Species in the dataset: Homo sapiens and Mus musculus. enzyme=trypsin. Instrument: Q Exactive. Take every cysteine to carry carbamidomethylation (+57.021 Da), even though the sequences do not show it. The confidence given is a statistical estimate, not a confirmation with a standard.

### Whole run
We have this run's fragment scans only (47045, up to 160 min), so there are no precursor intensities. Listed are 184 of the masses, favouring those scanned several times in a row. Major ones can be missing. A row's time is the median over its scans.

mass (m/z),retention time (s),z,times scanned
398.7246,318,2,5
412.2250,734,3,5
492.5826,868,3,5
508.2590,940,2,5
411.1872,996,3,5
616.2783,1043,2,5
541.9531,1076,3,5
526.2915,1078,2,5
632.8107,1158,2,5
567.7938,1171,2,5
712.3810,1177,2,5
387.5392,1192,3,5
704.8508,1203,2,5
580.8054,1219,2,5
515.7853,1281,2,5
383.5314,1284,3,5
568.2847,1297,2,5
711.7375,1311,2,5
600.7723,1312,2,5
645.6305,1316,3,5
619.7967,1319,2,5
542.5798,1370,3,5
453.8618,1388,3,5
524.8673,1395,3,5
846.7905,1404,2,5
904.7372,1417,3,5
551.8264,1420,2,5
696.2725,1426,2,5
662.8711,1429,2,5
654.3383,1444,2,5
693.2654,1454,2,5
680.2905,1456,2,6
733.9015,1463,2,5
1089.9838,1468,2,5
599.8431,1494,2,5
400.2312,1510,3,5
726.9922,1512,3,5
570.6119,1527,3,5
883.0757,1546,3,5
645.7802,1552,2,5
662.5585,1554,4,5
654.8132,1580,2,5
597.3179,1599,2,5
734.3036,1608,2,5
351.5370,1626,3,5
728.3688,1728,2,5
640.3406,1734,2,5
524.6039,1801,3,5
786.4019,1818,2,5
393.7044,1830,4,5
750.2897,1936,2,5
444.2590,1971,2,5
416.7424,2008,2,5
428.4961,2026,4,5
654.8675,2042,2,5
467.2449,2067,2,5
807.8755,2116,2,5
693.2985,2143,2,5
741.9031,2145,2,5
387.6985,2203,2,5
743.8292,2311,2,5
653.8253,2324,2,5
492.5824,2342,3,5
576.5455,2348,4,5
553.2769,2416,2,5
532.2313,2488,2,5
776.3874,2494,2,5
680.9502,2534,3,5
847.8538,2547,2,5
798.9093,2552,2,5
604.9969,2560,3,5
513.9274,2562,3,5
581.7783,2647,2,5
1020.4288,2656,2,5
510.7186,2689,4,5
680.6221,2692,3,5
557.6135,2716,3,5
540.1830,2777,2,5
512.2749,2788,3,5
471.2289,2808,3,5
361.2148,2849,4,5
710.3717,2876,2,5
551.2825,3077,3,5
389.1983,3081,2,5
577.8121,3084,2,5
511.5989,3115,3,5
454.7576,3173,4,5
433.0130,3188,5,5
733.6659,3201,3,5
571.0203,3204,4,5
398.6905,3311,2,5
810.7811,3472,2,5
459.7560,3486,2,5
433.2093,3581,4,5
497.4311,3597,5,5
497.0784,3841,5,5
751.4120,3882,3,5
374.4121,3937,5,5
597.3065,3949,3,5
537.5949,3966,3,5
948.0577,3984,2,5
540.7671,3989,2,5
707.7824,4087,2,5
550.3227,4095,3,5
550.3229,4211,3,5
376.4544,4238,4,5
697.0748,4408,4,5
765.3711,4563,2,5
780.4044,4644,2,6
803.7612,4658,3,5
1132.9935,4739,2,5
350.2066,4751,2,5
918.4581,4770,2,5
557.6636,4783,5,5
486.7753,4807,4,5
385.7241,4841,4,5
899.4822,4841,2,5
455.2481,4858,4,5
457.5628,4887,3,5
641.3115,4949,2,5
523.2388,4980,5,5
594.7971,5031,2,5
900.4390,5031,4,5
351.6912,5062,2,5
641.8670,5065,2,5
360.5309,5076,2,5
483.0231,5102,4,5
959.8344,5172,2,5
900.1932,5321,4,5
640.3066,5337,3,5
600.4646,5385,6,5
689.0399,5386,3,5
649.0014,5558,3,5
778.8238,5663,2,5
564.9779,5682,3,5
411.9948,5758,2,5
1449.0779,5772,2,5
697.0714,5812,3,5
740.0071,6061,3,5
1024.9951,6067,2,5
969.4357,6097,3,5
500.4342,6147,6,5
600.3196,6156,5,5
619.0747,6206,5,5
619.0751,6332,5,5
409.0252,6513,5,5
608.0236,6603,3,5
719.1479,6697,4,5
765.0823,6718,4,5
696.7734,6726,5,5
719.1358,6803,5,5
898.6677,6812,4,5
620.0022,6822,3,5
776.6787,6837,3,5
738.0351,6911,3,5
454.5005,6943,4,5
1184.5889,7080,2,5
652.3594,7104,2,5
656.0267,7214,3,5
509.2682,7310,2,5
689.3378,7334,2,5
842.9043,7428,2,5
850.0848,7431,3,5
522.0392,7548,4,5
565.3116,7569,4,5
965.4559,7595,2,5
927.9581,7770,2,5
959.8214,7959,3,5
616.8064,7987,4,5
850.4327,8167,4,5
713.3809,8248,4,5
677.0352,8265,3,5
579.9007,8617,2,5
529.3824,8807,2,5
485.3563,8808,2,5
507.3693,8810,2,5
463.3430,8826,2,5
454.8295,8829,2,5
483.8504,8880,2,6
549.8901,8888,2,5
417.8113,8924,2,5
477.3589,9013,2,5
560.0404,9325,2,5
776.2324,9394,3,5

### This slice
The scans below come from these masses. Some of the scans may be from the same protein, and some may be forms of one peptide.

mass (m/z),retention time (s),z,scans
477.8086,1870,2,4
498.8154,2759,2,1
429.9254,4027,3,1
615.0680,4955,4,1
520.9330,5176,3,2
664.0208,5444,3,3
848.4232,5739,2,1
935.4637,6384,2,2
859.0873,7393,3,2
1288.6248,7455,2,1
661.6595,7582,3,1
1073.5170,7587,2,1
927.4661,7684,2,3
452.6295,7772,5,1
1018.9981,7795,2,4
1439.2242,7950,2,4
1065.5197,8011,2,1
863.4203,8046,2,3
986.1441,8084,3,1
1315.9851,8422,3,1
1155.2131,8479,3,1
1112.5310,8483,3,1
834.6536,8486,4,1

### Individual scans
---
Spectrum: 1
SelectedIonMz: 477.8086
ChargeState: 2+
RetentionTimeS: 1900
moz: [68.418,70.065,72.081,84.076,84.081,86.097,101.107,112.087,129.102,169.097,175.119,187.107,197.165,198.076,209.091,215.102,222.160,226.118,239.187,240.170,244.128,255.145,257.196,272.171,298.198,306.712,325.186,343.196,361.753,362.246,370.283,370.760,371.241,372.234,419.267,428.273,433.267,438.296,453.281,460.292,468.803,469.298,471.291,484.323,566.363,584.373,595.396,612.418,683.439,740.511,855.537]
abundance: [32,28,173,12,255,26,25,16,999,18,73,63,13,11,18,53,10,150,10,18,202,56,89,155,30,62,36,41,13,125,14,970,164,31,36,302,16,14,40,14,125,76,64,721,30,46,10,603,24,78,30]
Peak assignments: y6 2+ = 370.760, y4 = 484.323, y5 = 612.418, y7 2+ = 428.273, imm(K-NH3) = 84.081, int(DK) = 244.128, imm(V) = 72.081, y3 = 371.241, y2 = 272.171, y6-NH3 2+ = 362.246, prec-H2O 2+ = 468.803, int(KK) = 257.196, y6 = 740.511, prec-NH3 2+ = 469.298, y1 = 175.119, b4 = 471.291, a2 = 187.107, y5 2+ = 306.712, y2-NH3 = 255.145, b2 = 215.102, b5 = 584.373, b3 = 343.196, b4-H2O = 453.281, b3-H2O = 325.186, y7-H2O 2+ = 419.267, y5-NH3 2+ = 298.198, b5-H2O = 566.363, y7 = 855.537, imm(P) = 70.065, imm(L/I) = 86.097, imm(K) = 101.107, b6 = 683.439, imm(R-NH3) = 112.087, int(KKI) = 370.283, y5-NH3 = 595.396
ID: VDKKIVPR [99%]

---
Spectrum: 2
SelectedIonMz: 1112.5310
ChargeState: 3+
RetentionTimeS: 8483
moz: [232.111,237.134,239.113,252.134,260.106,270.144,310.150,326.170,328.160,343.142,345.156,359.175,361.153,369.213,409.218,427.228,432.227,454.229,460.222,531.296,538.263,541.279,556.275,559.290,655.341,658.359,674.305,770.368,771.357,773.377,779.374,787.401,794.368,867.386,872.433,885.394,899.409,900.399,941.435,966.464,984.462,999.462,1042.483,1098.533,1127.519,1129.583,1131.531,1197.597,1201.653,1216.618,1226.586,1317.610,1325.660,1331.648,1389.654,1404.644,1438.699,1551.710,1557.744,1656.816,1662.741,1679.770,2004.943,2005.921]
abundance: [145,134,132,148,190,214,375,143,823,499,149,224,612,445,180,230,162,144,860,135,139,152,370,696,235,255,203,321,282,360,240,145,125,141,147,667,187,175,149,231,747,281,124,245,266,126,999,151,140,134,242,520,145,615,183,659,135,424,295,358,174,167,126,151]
Peak assignments: y10 = 1131.531, b4 = 460.222, y3 = 328.160, y9 = 984.462, b5 = 559.290, y8 = 885.394, y12 = 1404.644, b12 = 1331.648, b3 = 361.153, y11 = 1317.610, b3-H2O = 343.142, y13 = 1551.710, y3-H2O = 310.150, y5 = 556.275, b15 = 1656.816, y7 = 770.368, b14 = 1557.744, b6 = 658.359, b14 2+ = 779.374, y6 = 655.341, y4 = 427.228, int(CVV) = 359.175, int(CV) = 260.106, y4-H2O = 409.218, y14-NH3 = 1662.741, y14 = 1679.770, a4 = 432.227, b5-H2O = 541.279, int(CV-CO) = 232.111, int(PEVQ) = 454.229, int(PEV) = 326.170, y8-H2O = 867.386, y5-H2O = 538.263, a5 = 531.296, int(VH) = 237.134, b11 = 1216.618, int(HT) = 239.113, y17 = 2004.943
ID: VTCVVVDISKDDPEVQFSWFVDDVEVHTA [99%]

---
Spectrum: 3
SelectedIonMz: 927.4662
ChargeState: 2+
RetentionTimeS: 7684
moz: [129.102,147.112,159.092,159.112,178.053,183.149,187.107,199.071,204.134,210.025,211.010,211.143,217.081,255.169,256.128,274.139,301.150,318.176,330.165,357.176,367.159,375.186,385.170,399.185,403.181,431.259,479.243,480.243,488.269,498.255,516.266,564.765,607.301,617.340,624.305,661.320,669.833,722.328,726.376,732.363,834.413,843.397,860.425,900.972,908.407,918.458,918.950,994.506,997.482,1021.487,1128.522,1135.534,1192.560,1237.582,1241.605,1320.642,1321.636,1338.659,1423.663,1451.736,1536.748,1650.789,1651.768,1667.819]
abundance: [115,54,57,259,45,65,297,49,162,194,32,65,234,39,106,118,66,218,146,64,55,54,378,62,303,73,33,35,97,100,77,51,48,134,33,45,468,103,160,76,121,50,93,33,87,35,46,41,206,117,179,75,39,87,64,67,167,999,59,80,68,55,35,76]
Peak assignments: y11 = 1338.659, y11 2+ = 669.833, b4-H2O = 385.170, b4 = 403.181, b2 = 187.107, a2 = 159.112, int(SE) = 217.081, y3 = 318.176, y8 = 997.482, y9 = 1128.522, y11-NH3 = 1321.636, y2 = 204.134, y12 2+ = 726.376, int(SEL) = 330.165, y5 = 617.340, y14 2+ = 834.413, b3 = 274.139, y1-H2O = 129.102, b3-H2O = 256.128, int(PIMHQD) = 722.328, b5-H2O = 498.255, a5 = 488.269, y7 = 860.425, b11 = 1237.582, y12 = 1451.736, b5 = 516.266, y6 = 732.363, y14 = 1667.819, y4 = 431.259, b13 = 1536.748, y11-H2O = 1320.642, y3-NH3 = 301.150, int(LP) = 211.143, int(LP-CO) = 183.149, y10 = 1241.605, b12 = 1423.663, imm(W) = 159.092, b14 = 1650.789, y1 = 147.112, a4 = 375.186, y9 2+ = 564.765, y7-NH3 = 843.397, int(SE-H2O) = 199.071, int(PIMHQ) = 607.301, prec-NH3 2+ = 918.950, y11-NH3 2+ = 661.320, b9 = 994.506, prec-H2O 2+ = 918.458, int(PIMH) = 479.243
ID: SVSELPIMHQDWLNGK [99%]

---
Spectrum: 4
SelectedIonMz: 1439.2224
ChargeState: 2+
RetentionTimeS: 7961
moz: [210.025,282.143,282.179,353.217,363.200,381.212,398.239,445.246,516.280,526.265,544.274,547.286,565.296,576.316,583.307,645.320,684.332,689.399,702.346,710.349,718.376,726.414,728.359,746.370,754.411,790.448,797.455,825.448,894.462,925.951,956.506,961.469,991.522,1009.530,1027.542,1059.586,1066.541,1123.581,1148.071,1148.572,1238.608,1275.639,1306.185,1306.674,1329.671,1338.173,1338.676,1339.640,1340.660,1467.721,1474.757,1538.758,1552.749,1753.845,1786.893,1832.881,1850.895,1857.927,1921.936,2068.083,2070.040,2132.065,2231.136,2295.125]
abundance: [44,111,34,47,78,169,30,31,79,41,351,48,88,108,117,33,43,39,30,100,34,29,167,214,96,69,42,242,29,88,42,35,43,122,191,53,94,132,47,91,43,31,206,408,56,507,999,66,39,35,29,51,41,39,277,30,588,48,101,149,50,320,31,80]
Peak assignments: y26 2+ isotope = 1338.676, y18 = 1850.895, y26 2+ = 1338.173, int(PPSVY) = 544.274, y21 = 2132.065, y18-CH4SO = 1786.893, b7 = 746.370, b10 = 1027.542, int(PPSV) = 381.212, b7-H2O = 728.359, y10 = 1123.581, b10-H2O = 1009.530, b6 = 583.307, b3-H2O = 282.143, y5 = 576.316, y19 = 1921.936, y21 2+ = 1066.541, y22 2+ isotope = 1148.572, b6-H2O = 565.296, y18 2+ = 925.951, y22 = 2295.125, y7 = 790.448, y10-CH4SO = 1059.586, y19-CH4SO = 1857.927, y22 2+ = 1148.071, y11 = 1238.608, b9 = 956.506, y6 = 689.399, y17 = 1753.845, y19 2+ = 961.469, y13 = 1467.721, a7 = 718.376, int(PLA) = 282.179, int(YPLA) = 445.246, y22-CH4SO = 2231.136, y18-H2O = 1832.881, y14-CH4SO = 1474.757
ID: TTPPSVYPLAPGSAAQTN(deam)SM(ox)VTLGCLVK [90%]

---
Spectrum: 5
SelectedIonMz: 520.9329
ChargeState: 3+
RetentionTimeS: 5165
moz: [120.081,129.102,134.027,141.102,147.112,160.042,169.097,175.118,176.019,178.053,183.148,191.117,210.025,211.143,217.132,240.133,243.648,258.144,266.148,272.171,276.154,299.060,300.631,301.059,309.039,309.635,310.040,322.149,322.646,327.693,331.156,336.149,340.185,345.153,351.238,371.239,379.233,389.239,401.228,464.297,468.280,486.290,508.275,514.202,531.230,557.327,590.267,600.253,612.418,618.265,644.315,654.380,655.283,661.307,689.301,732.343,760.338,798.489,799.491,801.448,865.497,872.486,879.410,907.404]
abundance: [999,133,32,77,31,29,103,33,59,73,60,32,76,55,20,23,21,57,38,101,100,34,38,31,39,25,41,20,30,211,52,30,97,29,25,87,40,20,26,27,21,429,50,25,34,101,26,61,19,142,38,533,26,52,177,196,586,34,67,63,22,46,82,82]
Peak assignments: imm(F) = 120.081, b7 = 760.338, y6 = 654.380, y4 = 486.290, y6 2+ = 327.693, a7 = 732.343, b6 = 689.301, b5 = 618.265, y1-H2O = 129.102, int(PA) = 169.097, y5 = 557.327, y2 = 276.154, int(PIE) = 340.185, a8 = 879.410, b8 = 907.404, int(PA-CO) = 141.102, y7 = 801.448, b5-H2O = 600.253, int(PI-CO) = 183.148, y2-H2O = 258.144, int(PI) = 211.143, a6 = 661.307, int(PAPIE) = 508.275, y8 = 872.486, int(PAPI) = 379.233, int(PAP) = 266.148, b5-H2O 2+ = 300.631, b4 = 531.230, y1 = 147.112, b6-H2O 2+ = 336.149, b6 2+ = 345.153, y7 2+ = 401.228, a5 = 590.267, b5 2+ = 309.635, b4-NH3 = 514.202, y4 2+ = 243.648, y4-H2O = 468.280, y3 = 389.239
ID: CRVN(deam)SAAFPAPIEK [90%]

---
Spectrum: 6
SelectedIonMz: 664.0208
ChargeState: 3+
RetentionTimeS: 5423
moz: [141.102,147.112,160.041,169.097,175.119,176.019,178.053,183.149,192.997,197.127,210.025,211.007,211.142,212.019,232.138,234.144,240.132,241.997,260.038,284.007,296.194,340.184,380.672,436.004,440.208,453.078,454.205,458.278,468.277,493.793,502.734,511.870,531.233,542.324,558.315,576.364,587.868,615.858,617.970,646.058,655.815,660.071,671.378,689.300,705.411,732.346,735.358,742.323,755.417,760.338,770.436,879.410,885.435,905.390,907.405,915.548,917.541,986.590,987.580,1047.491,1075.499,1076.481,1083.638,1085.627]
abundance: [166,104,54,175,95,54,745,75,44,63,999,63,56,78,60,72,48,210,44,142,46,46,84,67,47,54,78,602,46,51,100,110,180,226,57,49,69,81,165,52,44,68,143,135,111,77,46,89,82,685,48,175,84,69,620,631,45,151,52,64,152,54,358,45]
Relative to scan 5, the neutral mass is about 429.26 Da heavier. Shared peaks include scan 5's b4, b6, b7, b8 and y1. Shifted by that mass, divided by the ion's charge: scan 5's y2 to 705.411 (y6 here), y4 to 915.548 (y8 here), y4 2+ to 458.278 (y8 2+ here), y5 to 986.590 (y9 here), y6 to 1083.638 (y10 here).
Peak assignments: b7 = 760.338, y8 = 915.548, b8 = 907.405, y8 2+ = 458.278, y10 = 1083.638, y10 2+ = 542.324, b4 = 531.233, int(PA) = 169.097, a8 = 879.410, int(PA-CO) = 141.102, b10 = 1075.499, y9 = 986.590, b6 = 689.300, y6 = 705.411, y1 = 147.112, b9 2+ = 502.734, b7-H2O = 742.323, b7 2+ = 380.672, y11 2+ = 615.858, b8 2+ = 454.205, a7 = 732.346, int(PI-CO) = 183.149, y2 = 234.144, int(PI) = 211.142, y9 2+ = 493.793, y5 = 576.364, int(PIEK) = 468.277, int(PIE) = 340.184
ID: CRVN(deam)SAAFPAPIEKTISK [98%]

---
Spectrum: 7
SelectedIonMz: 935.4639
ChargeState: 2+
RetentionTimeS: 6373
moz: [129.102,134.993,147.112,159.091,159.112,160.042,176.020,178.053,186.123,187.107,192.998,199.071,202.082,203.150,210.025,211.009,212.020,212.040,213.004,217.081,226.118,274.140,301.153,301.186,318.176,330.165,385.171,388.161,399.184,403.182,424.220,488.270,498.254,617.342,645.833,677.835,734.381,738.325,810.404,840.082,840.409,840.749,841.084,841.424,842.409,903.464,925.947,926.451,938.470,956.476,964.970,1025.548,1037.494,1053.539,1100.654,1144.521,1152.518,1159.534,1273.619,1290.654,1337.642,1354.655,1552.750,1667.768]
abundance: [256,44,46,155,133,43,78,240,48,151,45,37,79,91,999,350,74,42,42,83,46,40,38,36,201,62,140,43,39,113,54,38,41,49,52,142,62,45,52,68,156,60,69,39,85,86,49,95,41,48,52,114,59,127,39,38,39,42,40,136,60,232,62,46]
Relative to scan 3, this peptide measures about 16.00 Da heavier. Recurring here: that scan's b2, b3, b4, y1, y3 and y5. Moved by the same mass, divided by the ion's charge: scan 3's b13 to 1552.750, y9 to 1144.521, y11 to 1354.655, y11 2+ to 677.835, y12 2+ to 734.381.
Peak assignments: y1-H2O = 129.102, y11 = 1354.655, y3 = 318.176, imm(W) = 159.091, b2 = 187.107, y11 2+ = 677.835, b4-H2O = 385.171, y11-CH4SO = 1290.654, a2 = 159.112, b4 = 403.182, prec-H2O 2+ = 926.451, prec-CH4SO 2+ = 903.464, y14 2+ = 842.409, b13 = 1552.750, int(SEL) = 330.165, y12 2+ = 734.381, y11-NH3 = 1337.642, y11-CH4SO 2+ = 645.833, y5 = 617.342, y2-H2O = 186.123, y1 = 147.112, int(PIM(ox)HQD) = 738.325, b5-H2O = 498.254, b3 = 274.140, y3-NH3 = 301.153, y9 = 1144.521
ID: SVSELPIM(ox)HQDWLNGK [99%]

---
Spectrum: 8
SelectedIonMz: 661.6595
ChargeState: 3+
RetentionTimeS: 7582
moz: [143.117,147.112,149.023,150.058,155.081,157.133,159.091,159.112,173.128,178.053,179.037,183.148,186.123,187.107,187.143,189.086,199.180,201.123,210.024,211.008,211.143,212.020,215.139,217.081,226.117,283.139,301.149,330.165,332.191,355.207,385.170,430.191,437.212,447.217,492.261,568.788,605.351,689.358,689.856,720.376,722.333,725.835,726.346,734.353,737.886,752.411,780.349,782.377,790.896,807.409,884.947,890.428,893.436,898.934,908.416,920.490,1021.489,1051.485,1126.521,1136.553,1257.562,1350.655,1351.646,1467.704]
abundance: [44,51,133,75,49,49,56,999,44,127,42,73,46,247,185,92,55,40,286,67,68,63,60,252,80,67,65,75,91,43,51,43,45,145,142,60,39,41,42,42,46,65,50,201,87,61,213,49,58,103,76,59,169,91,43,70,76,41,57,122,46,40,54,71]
Relative to scan 3, the neutral mass is about 129.04 Da heavier. The peaks in common include that scan's b2. Shifted by that mass, divided by the ion's charge: scan 3's y3 to 447.217 (y4 here), y8 to 1126.521 (y9 here), y9 to 1257.562 (y10 here), y11 to 1467.704 (y12 here), y11 2+ to 734.353 (y12 2+ here).
Peak assignments: a2 = 159.112, b2 = 187.107, y12 2+ = 734.353, y4 = 447.217, y15 2+ = 898.934, int(SEL) = 330.165, y12 = 1467.704, y12-NH3 2+ = 725.835, y13 2+ = 790.896, y9 = 1126.521, imm(W) = 159.091, b4-H2O = 385.170, y13-NH3 2+ = 782.377, y10 = 1257.562, y4-NH3 = 430.191
ID: SVSELPIMHQDWLNGKE [90%]

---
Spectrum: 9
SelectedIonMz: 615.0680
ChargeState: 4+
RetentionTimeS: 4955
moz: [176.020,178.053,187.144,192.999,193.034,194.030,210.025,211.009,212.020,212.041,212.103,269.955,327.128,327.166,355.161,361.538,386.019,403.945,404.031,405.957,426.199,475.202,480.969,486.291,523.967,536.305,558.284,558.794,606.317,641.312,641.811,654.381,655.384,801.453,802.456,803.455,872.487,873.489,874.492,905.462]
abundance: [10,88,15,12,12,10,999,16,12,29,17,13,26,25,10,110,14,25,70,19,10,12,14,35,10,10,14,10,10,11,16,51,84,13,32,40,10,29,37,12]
Peak assignments: b3-H2O = 327.128, y11 2+ = 558.284
ID: TDQSGRVWPVNTPGKSLESQGGR with an M+1 precursor [40%]

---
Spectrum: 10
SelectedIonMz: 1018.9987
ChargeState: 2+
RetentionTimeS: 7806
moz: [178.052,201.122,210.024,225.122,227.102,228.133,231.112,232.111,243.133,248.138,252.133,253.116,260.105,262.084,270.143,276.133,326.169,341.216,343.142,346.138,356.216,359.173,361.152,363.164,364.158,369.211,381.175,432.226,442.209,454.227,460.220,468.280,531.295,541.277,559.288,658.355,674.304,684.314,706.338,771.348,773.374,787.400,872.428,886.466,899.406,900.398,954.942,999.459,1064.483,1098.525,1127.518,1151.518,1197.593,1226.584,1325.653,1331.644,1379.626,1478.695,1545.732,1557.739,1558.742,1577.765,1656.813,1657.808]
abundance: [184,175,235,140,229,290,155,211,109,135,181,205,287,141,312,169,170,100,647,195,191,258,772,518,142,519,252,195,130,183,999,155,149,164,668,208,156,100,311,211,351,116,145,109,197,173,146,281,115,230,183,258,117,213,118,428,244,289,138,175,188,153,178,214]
Compared with scan 2, this peptide measures about 1298.59 Da lighter. Recurring here: scan 2's b3, b4, b5, b6, b12, b14 and b15. Shifted by that mass: scan 2's y13 to 253.116 (y2 here), y14 to 381.175 (y3 here), y17 to 706.338 (y6 here).
Peak assignments: b4 = 460.220, b3 = 361.152, b5 = 559.288, b3-H2O = 343.142, y3-H2O = 363.164, b12 = 1331.644, y6 = 706.338, int(VQ) = 228.133, y13 = 1478.695, int(CV) = 260.105, y10 = 1151.518, int(CVV) = 359.173, y3 = 381.175, y12 = 1379.626, int(PE) = 227.102, b15 isotope = 1657.808, int(CV-CO) = 232.111, b6 = 658.355, y2 = 253.116, a4 = 432.226, b14 isotope = 1558.742, int(PEVQ) = 454.227, b15 = 1656.813, b2 = 201.122, b14 = 1557.739, int(PEV) = 326.169, int(QF) = 276.133, b5-H2O = 541.277, y14 = 1577.765, a5 = 531.295, int(TC) = 262.084, int(QF-CO) = 248.138, b4-H2O = 442.209, y9 = 1064.483, b8 = 886.466
ID: VTCVVVDISKDDPEVQFS [99%]

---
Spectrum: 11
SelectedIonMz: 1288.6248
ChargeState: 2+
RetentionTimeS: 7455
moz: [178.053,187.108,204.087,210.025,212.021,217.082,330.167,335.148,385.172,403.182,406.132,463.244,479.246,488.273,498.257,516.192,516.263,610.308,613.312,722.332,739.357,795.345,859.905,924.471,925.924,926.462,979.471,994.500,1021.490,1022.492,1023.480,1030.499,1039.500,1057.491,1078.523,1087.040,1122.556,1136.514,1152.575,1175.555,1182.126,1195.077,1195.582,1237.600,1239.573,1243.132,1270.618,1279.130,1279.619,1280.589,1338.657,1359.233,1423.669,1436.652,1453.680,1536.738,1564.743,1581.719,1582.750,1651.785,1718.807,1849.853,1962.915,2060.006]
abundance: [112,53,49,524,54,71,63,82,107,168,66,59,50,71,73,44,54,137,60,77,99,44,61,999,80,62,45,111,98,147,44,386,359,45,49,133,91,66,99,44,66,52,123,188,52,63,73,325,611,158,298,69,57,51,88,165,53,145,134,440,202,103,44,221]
Peak assignments: y7 = 924.471, prec-NH3 2+ = 1279.619, b14 = 1651.785, y16 2+ = 1030.499, y8 = 1039.500, prec-H2O 2+ = 1279.130, y10 = 1338.657, y16 = 2060.006, y13 = 1718.807, b11 = 1237.600, b4 = 403.182, b13 = 1536.738, y8-NH3 = 1022.492, y12 = 1581.719, y4 = 610.308, y17 2+ = 1087.040, y19 2+ isotope = 1195.582, b9 = 994.500, b4-H2O = 385.172, y14 = 1849.853, y9 = 1152.575, y5 = 739.357, y8-H2O = 1021.490, b10 = 1122.556, y11 = 1453.680, y2 = 335.148, y5-NH3 = 722.332, b5-H2O = 498.257, a5 = 488.273, int(SE) = 217.082, int(SEL) = 330.167, y13 2+ = 859.905, b6 = 613.312, y3 = 463.244, b12 = 1423.669, b5 = 516.263, y12-NH3 = 1564.743, b2 = 187.108, y19 2+ = 1195.077, y11-NH3 = 1436.652, int(PIMH) = 479.246, y17-NH3 2+ = 1078.523, y15 = 1962.915
ID: SVSELPIMHQDWLN(deam)GKEFKCR with an M+1 precursor [90%]

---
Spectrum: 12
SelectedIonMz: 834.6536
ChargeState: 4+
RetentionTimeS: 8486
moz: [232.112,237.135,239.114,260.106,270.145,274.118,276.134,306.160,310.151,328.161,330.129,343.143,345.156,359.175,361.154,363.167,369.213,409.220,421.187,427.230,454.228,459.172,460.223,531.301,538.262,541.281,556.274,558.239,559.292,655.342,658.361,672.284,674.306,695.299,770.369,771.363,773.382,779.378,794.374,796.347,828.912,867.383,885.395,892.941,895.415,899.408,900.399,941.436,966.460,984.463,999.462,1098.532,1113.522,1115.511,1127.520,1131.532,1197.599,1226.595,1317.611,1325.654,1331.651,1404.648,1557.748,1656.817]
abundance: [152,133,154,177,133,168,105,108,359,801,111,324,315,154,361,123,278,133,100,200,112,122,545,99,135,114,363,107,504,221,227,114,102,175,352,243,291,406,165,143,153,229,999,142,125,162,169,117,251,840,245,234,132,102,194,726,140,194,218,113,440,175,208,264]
The same neutral mass as scan 2, at another charge and at about the same time. Recurring here: that scan's y5, y6, y7, y8, y9, y10, y11 and y12.
Peak assignments: y8 = 885.395, y9 = 984.463, y3 = 328.161, y10 = 1131.532, b4 = 460.223, b5 = 559.292, b12 = 1331.651, b14 2+ = 779.378, y5 = 556.274, b3 = 361.154, y3-H2O = 310.151, y7 = 770.369, b3-H2O = 343.143, int(QFS-H2O) = 345.156, b7 = 773.382, b15 = 1656.817, y8-H2O = 867.383, b6 = 658.361, y6 = 655.342, y11 = 1317.611, b14 = 1557.748, y4 = 427.230, int(CV) = 260.106, y12 = 1404.648, int(SW) = 274.118, int(HT) = 239.114, int(CVV) = 359.175, b15 2+ = 828.912, int(CV-CO) = 232.112, b16 2+ = 892.941, y5-H2O = 538.262, y4-H2O = 409.220, int(VH) = 237.135, y10-H2O = 1113.522, int(QFS) = 363.167, int(DDVE) = 459.172, b5-H2O = 541.281, int(PEVQ) = 454.228, int(VDD) = 330.129, int(QF) = 276.134, int(FSW) = 421.187
ID: VTCVVVDISKDDPEVQFSWFVDDVEVHTA [99%]

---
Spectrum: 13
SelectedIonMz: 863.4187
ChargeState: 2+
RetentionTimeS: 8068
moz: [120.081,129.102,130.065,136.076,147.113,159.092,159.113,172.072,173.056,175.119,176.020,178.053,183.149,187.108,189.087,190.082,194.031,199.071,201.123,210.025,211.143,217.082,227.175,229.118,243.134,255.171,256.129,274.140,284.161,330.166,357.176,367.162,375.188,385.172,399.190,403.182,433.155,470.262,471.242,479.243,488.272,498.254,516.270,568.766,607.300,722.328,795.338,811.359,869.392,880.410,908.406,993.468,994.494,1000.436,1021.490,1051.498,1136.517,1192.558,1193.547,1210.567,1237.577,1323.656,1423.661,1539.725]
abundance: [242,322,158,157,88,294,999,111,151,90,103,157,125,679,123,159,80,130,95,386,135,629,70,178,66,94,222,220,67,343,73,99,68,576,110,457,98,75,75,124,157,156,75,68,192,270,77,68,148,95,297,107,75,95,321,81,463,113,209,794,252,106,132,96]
Relative to scan 3, the neutral mass is about 128.10 Da lighter. Shared peaks include that scan's b2, b3, b4, b5, b9, b11 and b12. Shifted by that mass: that scan's y3 to 190.082 (y2 here), y8 to 869.392 (y7 here), y9 to 1000.436 (y8 here), y11 to 1210.567 (y10 here), y12 to 1323.656 (y11 here).
Peak assignments: a2 = 159.113, y10 = 1210.567, b2 = 187.108, int(SE) = 217.082, b4-H2O = 385.172, b4 = 403.182, int(SEL) = 330.166, imm(W) = 159.092, int(PIMHQD) = 722.328, b11 = 1237.577, b3-H2O = 256.129, b3 = 274.140, y10-NH3 = 1193.547, int(PIMHQ) = 607.300, y2 = 190.082, a5 = 488.272, b5-H2O = 498.254, y2-NH3 = 173.056, y7 = 869.392, int(LP) = 211.143, b12 = 1423.661, int(SE-H2O) = 199.071, int(LP-CO) = 183.149, int(PIMH) = 479.243, int(SE-CO) = 189.087, y10-H2O = 1192.558, y2-H2O = 172.072, y11 = 1323.656, y13 = 1539.725, y8 = 1000.436, b5 = 516.270, b9 = 994.494, a4 = 375.188, int(EL) = 243.134
ID: SVSELPIMHQDWLNG [99%]

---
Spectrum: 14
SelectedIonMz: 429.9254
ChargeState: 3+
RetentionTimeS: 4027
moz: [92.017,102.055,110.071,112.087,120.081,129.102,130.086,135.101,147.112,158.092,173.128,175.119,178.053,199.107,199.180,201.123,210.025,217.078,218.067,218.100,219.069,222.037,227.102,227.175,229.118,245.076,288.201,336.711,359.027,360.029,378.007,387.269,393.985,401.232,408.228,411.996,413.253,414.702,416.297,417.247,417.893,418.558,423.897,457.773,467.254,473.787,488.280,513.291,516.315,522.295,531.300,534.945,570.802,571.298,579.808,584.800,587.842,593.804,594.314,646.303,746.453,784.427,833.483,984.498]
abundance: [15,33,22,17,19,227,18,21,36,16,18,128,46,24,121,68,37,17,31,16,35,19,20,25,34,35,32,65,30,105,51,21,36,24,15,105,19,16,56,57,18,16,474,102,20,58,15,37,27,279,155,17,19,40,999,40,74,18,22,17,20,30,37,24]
Peak assignments: y9-H2O 2+ = 522.295, y1-H2O = 129.102, y9 2+ = 531.300, a2 = 199.180, y10 2+ = 587.842, y8 2+ = 473.787, y7 2+ = 417.247, y3 = 416.297, y7 = 833.483, y1 = 147.112, b2 = 227.175, y6 = 746.453, y1-NH3 = 130.086, imm(R-NH3) = 112.087
ID: LIDLSSKDIRK [99%]

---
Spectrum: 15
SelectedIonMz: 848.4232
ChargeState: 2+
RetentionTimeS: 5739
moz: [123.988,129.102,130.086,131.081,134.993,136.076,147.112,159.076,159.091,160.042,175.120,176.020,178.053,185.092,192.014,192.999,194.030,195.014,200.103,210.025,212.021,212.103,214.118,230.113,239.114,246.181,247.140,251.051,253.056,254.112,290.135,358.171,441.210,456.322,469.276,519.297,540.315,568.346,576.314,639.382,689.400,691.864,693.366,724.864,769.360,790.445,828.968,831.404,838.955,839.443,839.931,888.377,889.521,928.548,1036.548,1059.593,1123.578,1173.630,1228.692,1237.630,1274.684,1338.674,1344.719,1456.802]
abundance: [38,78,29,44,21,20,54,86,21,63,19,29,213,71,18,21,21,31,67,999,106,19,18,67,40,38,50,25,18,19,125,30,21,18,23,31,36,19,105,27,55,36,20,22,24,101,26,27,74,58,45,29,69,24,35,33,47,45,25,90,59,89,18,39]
Relative to scan 4, the neutral mass is about 1181.60 Da lighter. The peaks in common include that scan's y5, y6, y7 and y10.
Peak assignments: y5 = 576.314, y7 = 790.445, y11 = 1237.630, y12 = 1338.674, b2 = 159.076, y1-H2O = 129.102, y8 = 889.521, b3 = 230.113, y6 = 689.400, y1 = 147.112, y10 = 1123.578, y11-CH4SO = 1173.630, a2 = 131.081, y2 = 246.181, y9 = 1036.548, y4 = 519.297, b4 = 358.171, b9-H2O = 888.377, y1-NH3 = 130.086, y13-H2O 2+ = 724.864, b5-H2O = 441.210, b3-H2O = 212.103
ID: SAAQTNSM(ox)VTLGCLVK [99%]

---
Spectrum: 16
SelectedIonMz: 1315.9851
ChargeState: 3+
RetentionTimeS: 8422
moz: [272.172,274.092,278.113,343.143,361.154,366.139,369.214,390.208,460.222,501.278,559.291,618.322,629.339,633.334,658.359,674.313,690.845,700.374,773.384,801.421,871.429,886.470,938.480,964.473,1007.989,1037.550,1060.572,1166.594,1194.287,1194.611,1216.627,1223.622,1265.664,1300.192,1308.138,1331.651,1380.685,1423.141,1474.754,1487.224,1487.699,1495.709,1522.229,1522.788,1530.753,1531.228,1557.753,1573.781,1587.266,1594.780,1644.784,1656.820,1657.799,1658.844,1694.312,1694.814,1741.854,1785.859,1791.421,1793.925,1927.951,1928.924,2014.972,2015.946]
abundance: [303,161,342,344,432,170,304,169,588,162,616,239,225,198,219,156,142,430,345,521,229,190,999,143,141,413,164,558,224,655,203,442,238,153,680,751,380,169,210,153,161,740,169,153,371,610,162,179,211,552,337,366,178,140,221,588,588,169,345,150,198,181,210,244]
Compared with scan 12, the neutral mass is about 610.35 Da heavier. The peaks in common include scan 12's b3, b4, b5, b6, b7, b12, b14 and b15. Moved by the same mass: that scan's y10 to 1741.854 (y15 here), y11 to 1927.951 (y16 here), y12 to 2014.972 (y17 here).
Peak assignments: b12 = 1331.651, b26-H2O 2+ = 1495.709, y22 2+ = 1308.138, b5 = 559.291, b4 = 460.222, y15 = 1741.854, y29 2+ isotope = 1694.814, b3 = 361.154, y26 2+ = 1530.753, b15 = 1656.820, b7 = 773.384, b3-H2O = 343.143, y28 2+ = 1644.784, y2 = 272.172, y29 2+ = 1694.312, b6 = 658.359, y27 2+ = 1587.266, y17 = 2014.972, b11 = 1216.627, y16 = 1927.951, b8 = 886.470, y26-NH3 2+ = 1522.229, b14 = 1557.753, y25 2+ = 1487.224, y16 2+ = 964.473, y17 2+ = 1007.989
ID: VTCVVVDISKDDPEVQFSWFVDDVEVHTAQTKPR [90%]

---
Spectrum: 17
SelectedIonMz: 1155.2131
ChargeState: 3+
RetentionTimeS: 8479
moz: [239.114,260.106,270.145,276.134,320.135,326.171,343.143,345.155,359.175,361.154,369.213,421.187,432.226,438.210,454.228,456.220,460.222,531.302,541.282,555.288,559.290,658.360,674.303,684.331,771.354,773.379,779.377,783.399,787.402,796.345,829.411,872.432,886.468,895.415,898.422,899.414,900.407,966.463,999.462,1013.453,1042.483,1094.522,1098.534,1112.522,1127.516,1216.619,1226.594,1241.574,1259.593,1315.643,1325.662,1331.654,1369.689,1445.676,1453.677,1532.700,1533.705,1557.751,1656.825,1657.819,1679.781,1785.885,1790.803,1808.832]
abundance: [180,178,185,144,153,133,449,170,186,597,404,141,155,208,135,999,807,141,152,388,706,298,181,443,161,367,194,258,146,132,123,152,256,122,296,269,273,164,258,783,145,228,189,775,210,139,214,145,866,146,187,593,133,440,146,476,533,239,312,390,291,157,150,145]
Relative to scan 12, the neutral mass is about 128.03 Da heavier. Recurring here: that scan's b4, b5, b6, b7, b12, b14, b14 2+ and b15. Moved by the same mass: that scan's y12 to 1532.700 (y13 here).
Peak assignments: y4 = 456.220, y11 = 1259.593, b4 = 460.222, y9 = 1013.453, y10 = 1112.522, b5 = 559.290, b3 = 361.154, b12 = 1331.654, y13 isotope = 1533.705, y13 = 1532.700, b3-H2O = 343.143, y6 = 684.331, y12 = 1445.676, b15 isotope = 1657.819, y5 = 555.288, b7 = 773.379, b15 = 1656.825, b6 = 658.360, y8 = 898.422, y14 = 1679.781, y7 = 783.399, b8 = 886.468, b14 = 1557.751, y4-H2O = 438.210, b14 2+ = 779.377, int(CVV) = 359.175, int(HT) = 239.114, int(CV) = 260.106, a4 = 432.226, b5-H2O = 541.282, y15-NH3 = 1790.803, y11-H2O = 1241.574, int(QF) = 276.134, int(FSW) = 421.187, b11 = 1216.619, int(PEVQ) = 454.228, int(PEV) = 326.171, y15-H2O 2+ = 895.415
ID: VTCVVVDISKDDPEVQFSWFVDDVEVHTAQ [99%]

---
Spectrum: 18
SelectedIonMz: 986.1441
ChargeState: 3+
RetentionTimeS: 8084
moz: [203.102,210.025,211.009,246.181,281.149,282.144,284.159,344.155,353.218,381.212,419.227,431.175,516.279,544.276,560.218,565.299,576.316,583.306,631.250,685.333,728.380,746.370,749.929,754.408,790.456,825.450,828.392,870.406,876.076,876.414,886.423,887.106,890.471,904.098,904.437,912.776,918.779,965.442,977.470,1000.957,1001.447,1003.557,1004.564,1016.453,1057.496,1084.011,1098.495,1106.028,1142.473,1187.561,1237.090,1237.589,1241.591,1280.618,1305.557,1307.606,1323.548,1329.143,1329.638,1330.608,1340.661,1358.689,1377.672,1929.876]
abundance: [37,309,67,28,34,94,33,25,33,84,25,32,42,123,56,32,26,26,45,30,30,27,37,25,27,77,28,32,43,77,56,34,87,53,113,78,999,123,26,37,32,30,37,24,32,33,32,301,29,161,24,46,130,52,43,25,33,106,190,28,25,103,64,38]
Peak assignments: y26 3+ = 918.779, y21 2+ = 1106.028, y25 2+ isotope = 1329.638, y22 2+ = 1187.561, int(PPSVY) = 544.276, y18 2+ = 965.442, y25 2+ = 1329.143, b3-H2O = 282.144, int(PPSV) = 381.212, y26 2+ = 1377.672, y25 3+ = 886.423, y24 2+ = 1280.618, y23 2+ isotope = 1237.589, y18 = 1929.876, b2 = 203.102, y19 2+ = 1000.957, int(PSV) = 284.159, y9-H2O = 1098.495, b6-H2O = 565.299, y20 2+ = 1057.496, y7 = 870.406, y2 = 246.181, b7 = 746.370, y5 = 576.316, b6 = 583.306, int(QTN) = 344.155, y23 2+ = 1237.090
ID: TTPPSVYPLAPGSAAQTNSM(ox)VT(ph)LGCLVK [40%]; TTPPSVYPLAPGSAAQTNS(ph)M(ox)VTLGCLVK [20%]; TTPPSVYPLAPGSAAQT(ph)NSM(ox)VTLGCLVK [10%]; TTPPSVYPLAPGS(ph)AAQTNSM(ox)VTLGCLVK [10%]

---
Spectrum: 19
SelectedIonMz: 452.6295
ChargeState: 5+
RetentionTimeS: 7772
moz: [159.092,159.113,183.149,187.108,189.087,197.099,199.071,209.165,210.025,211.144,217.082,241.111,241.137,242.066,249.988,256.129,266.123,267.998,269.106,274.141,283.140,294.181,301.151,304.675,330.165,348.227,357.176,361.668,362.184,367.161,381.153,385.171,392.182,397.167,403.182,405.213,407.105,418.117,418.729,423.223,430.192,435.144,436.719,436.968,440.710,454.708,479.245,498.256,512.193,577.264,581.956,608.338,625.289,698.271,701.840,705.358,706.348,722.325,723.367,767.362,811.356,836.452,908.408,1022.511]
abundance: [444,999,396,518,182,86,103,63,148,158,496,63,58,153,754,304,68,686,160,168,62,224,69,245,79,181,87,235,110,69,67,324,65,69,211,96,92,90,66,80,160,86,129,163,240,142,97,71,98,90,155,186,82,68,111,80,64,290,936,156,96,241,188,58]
Relative to scan 3, this peptide measures about 405.19 Da heavier. The peaks in common include that scan's b2, b3 and b4. Shifted by that mass, divided by the ion's charge: that scan's y3 to 723.367 (y6 here), y4 to 836.452 (y7 here), y9 2+ to 767.362 (y12 2+ here).
Peak assignments: a2 = 159.113, y6 = 723.367, b2 = 187.108, int(SE) = 217.082, imm(W) = 159.092, int(LP-CO) = 183.149, b4-H2O = 385.171, b3-H2O = 256.129, int(PIMHQD) = 722.325, y5 2+ = 304.675, y7 = 836.452, y2 = 294.181, b4 = 403.182, y5 = 608.338, int(SE-CO) = 189.087, b3 = 274.141, int(MH) = 269.106, int(N(deam)GKE) = 430.192, int(LP) = 211.144, y12 2+ = 767.362, y14 3+ = 581.956, y11 2+ = 701.840, y6 2+ = 362.184, int(SE-H2O) = 199.071, int(MHQD) = 512.193, int(PIMH) = 479.245, y3-H2O = 405.213, y3 = 423.223, y6-H2O = 705.358, int(SEL) = 330.165, b5-H2O = 498.256, int(MHQ) = 397.167, int(N(deam)GK) = 301.151, int(HQ) = 266.123, int(HQD) = 381.153, y7 2+ = 418.729, y6-NH3 = 706.348, int(MH-CO) = 241.111
ID: SVSELPIMHQDWLN(deam)GKEFK [99%]

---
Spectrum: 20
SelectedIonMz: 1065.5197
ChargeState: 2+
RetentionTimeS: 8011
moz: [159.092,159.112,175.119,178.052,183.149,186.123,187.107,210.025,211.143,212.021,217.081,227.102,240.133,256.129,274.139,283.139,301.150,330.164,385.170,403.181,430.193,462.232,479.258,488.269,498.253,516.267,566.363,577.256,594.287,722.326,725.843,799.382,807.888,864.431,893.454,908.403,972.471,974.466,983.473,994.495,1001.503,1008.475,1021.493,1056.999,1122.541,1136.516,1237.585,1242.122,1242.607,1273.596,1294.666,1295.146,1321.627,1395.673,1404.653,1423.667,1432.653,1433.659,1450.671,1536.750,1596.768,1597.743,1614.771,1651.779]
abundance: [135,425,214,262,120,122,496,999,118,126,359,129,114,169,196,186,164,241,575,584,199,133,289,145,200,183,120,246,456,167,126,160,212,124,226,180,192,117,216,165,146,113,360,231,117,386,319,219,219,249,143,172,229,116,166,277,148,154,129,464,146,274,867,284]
Compared with scan 8, this peptide measures about 147.07 Da heavier. Shared peaks include that scan's b2. Moved by the same mass, divided by the ion's charge: scan 8's y4 to 594.287 (y5 here), y9 to 1273.596 (y10 here), y12 to 1614.771 (y13 here), y12 2+ to 807.888 (y13 2+ here), y13 2+ to 864.431 (y14 2+ here).
Peak assignments: y13 = 1614.771, b4 = 403.181, b4-H2O = 385.170, b2 = 187.107, b13 = 1536.750, y5 = 594.287, a2 = 159.112, int(SE) = 217.081, b11 = 1237.585, b12 = 1423.667, y13-NH3 = 1597.743, y10 = 1273.596, y5-NH3 = 577.256, int(SEL) = 330.164, prec-NH3 2+ = 1056.999, y7 = 893.454, y13 2+ = 807.888, b5-H2O = 498.253, b3 = 274.139, y16 2+ = 972.471, b5 = 516.267, b3-H2O = 256.129, int(PIMHQD) = 722.326, b9 = 994.495, y13-NH3 2+ = 799.382, y13-H2O = 1596.768, a5 = 488.269, imm(W) = 159.092, y4-H2O = 462.232, y14 2+ = 864.431, int(GK) = 186.123, int(LP-CO) = 183.149, int(LP) = 211.143, b17-NH3 2+ = 974.466, a12 = 1395.673, y8 = 1008.475
ID: SVSELPIMHQDWLNGKEF [99%]

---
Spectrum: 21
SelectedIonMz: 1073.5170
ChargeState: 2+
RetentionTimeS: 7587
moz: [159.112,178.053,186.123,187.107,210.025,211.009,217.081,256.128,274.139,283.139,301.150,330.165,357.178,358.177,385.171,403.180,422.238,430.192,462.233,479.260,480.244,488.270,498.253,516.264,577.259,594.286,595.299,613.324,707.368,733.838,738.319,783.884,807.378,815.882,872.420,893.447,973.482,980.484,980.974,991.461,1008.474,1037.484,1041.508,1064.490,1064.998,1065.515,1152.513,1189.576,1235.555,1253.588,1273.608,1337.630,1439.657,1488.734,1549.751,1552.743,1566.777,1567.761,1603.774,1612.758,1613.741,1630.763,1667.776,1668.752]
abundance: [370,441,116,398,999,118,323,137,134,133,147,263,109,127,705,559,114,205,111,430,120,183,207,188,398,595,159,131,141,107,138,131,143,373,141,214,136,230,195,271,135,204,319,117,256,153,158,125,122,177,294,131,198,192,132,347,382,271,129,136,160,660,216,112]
Relative to scan 20, this peptide measures about 15.99 Da heavier. Recurring here: scan 20's b2, b3, b4, b5, y5, y7 and y8. Moved by the same mass, divided by the ion's charge: that scan's b11 to 1253.588, b12 to 1439.657, b13 to 1552.743, y13 to 1630.763, y13 2+ to 815.882.
Peak assignments: b4-H2O = 385.171, y13 = 1630.763, y5 = 594.286, b4 = 403.180, y5-NH3 = 577.259, b2 = 187.107, y13 2+ = 815.882, a2 = 159.112, b13 = 1552.743, int(SE) = 217.081, prec-CH4SO 2+ = 1041.508, int(SEL) = 330.165, prec-NH3 2+ = 1064.998, y7 = 893.447, b5-H2O = 498.253, b12 = 1439.657, b13-CH4SO = 1488.734, b5 = 516.264, a5 = 488.270, b11 = 1253.588, y13-NH3 = 1613.741, y13-NH3 2+ = 807.378, y6 = 707.368, y14 2+ = 872.420, int(PIM(ox)HQD) = 738.319, b3-H2O = 256.128, y13-H2O = 1612.758, y8 = 1008.474, b3 = 274.139, y13-CH4SO 2+ = 783.884, int(PIM(ox)) = 358.177, b11-CH4SO = 1189.576, y4 = 480.244, int(GK) = 186.123, y4-H2O = 462.233
ID: SVSELPIM(ox)HQDWLNGKEF [98%]

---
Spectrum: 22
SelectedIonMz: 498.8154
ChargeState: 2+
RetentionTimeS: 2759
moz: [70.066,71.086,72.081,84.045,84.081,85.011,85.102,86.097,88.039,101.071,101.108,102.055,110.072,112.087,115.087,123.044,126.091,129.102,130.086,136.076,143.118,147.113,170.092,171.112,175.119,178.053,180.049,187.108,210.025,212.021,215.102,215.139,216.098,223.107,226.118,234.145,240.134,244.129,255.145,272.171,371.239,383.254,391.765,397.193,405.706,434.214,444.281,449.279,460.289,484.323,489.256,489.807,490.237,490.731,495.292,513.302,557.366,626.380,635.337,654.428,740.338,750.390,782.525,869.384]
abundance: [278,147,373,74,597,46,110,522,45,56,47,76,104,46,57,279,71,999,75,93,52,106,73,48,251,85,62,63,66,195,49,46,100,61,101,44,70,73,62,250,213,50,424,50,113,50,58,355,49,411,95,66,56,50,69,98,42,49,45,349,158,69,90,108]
Compared with scan 1, this peptide measures about 42.01 Da heavier. Shared peaks include scan 1's b2, y1, y2, y3 and y4. Moved by the same mass, divided by the ion's charge: scan 1's b4 to 513.302, b5 to 626.380, y5 to 654.428, y6 to 782.525, y6 2+ to 391.765.
Peak assignments: imm(K-NH3) = 84.081, imm(L/I) = 86.097, y6 2+ = 391.765, y4 = 484.323, imm(V) = 72.081, y7 2+ = 449.279, y5 = 654.428, imm(P) = 70.066, y1 = 175.119, y2 = 272.171, y3 = 371.239, b4 = 513.302, y6 = 782.525, int(DK) = 244.129, imm(K(ac)-NH3) = 126.091, b4-H2O = 495.292, prec-H2O 2+ = 489.807, a2 = 187.108, y2-NH3 = 255.145, imm(K(ac)) = 143.118, y6-NH3 2+ = 383.254, b5 = 626.380, b2 = 215.102, imm(K) = 101.108, imm(R-NH3) = 112.087, imm(D) = 88.039
ID: VDKK(ac)IVPR [99%]

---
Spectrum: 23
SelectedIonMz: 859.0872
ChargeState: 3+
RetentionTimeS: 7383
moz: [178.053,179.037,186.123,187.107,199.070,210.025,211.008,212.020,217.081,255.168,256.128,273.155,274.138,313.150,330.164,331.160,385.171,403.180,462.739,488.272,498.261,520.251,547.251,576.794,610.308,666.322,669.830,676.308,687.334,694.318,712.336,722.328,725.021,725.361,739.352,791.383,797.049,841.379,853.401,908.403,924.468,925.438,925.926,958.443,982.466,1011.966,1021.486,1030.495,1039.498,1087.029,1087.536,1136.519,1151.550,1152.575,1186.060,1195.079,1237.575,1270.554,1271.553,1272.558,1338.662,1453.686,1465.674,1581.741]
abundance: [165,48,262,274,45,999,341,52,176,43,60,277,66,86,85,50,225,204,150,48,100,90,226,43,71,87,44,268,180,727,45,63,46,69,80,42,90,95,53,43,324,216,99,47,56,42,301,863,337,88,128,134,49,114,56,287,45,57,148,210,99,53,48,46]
Compared with scan 19, this peptide measures about 316.13 Da heavier. The peaks in common include that scan's b2, b3 and b4. Shifted by that mass, divided by the ion's charge: scan 19's y2 to 610.308 (y4 here), y3 to 739.352 (y5 here), y5 to 924.468 (y7 here), y5 2+ to 462.739 (y7 2+ here), y6 to 1039.498 (y8 here).
Peak assignments: y16 2+ = 1030.495, y8 = 1039.498, y7 = 924.468, y8-H2O = 1021.486, y19 2+ = 1195.079, b2 = 187.107, int(GK) = 186.123, b4-H2O = 385.171, y14 2+ = 925.438, b4 = 403.180, int(SE) = 217.081, y7 2+ = 462.739, y17 2+ isotope = 1087.536, y9 = 1152.575, b5-H2O = 498.261, y10 = 1338.662, y8 2+ = 520.251, y19 3+ = 797.049, y17 2+ = 1087.029, int(SEL) = 330.164, y5 = 739.352, y4 = 610.308, b3 = 274.138, y5-NH3 = 722.328, b3-H2O = 256.128, y19-H2O 2+ = 1186.060, prec-NH3 3+ = 853.401, y11 = 1453.686, y18 2+ = 1151.550, y12 = 1581.741, int(SE-H2O) = 199.070, b12 2+ = 712.336, b11 = 1237.575, y10 2+ = 669.830, y9 2+ = 576.794, y12 2+ = 791.383
ID: SVSELPIMHQDWLN(deam)GKEFKCR [99%]

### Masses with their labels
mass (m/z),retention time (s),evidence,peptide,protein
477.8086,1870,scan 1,VDKKIVPR,Ighg1
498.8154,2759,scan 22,VDKK(ac)IVPR,Ighg1
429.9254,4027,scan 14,LIDLSSKDIRK,CWF19L2
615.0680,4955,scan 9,TDQSGRVWPVNTPGKSLESQGGR with an M+1 precursor (only a guess),"CWF19L2, if the peptide is right"
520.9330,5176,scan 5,CRVN(deam)SAAFPAPIEK,Ighg1
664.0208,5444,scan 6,CRVN(deam)SAAFPAPIEKTISK,Ighg1
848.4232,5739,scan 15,SAAQTNSM(ox)VTLGCLVK,Ighg1
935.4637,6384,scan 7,SVSELPIM(ox)HQDWLNGK,Ighg1
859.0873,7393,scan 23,SVSELPIMHQDWLN(deam)GKEFKCR,Ighg1
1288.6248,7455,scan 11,SVSELPIMHQDWLN(deam)GKEFKCR with an M+1 precursor,Ighg1
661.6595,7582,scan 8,SVSELPIMHQDWLNGKE,Ighg1
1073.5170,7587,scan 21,SVSELPIM(ox)HQDWLNGKEF,Ighg1
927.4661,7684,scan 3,SVSELPIMHQDWLNGK,Ighg1
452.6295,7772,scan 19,SVSELPIMHQDWLN(deam)GKEFK,Ighg1
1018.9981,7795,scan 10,VTCVVVDISKDDPEVQFS,Ighg1
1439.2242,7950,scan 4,TTPPSVYPLAPGSAAQTN(deam)SM(ox)VTLGCLVK,Ighg1
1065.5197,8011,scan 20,SVSELPIMHQDWLNGKEF,Ighg1
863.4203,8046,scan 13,SVSELPIMHQDWLNG,Ighg1
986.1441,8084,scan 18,TTPPSVYPLAPGSAAQTNSM(ox)VT(ph)LGCLVK (site uncertain),Ighg1
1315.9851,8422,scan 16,VTCVVVDISKDDPEVQFSWFVDDVEVHTAQTKPR,a variant or close relative of Ighg1
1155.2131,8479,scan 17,VTCVVVDISKDDPEVQFSWFVDDVEVHTAQ,Ighg1
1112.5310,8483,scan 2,VTCVVVDISKDDPEVQFSWFVDDVEVHTA,Ighg1
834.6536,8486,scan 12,VTCVVVDISKDDPEVQFSWFVDDVEVHTA,Ighg1

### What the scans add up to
- Scans 1, 2, 3, 4, 5, 6, 7, 8, 10, 11, 12, 13, 15, 16, 17, 18, 19, 20, 21, 22 and 23: 15 peptides of Ig gamma-1 chain C region secreted form (Ighg1, P01868, Mus musculus) or of its close relatives.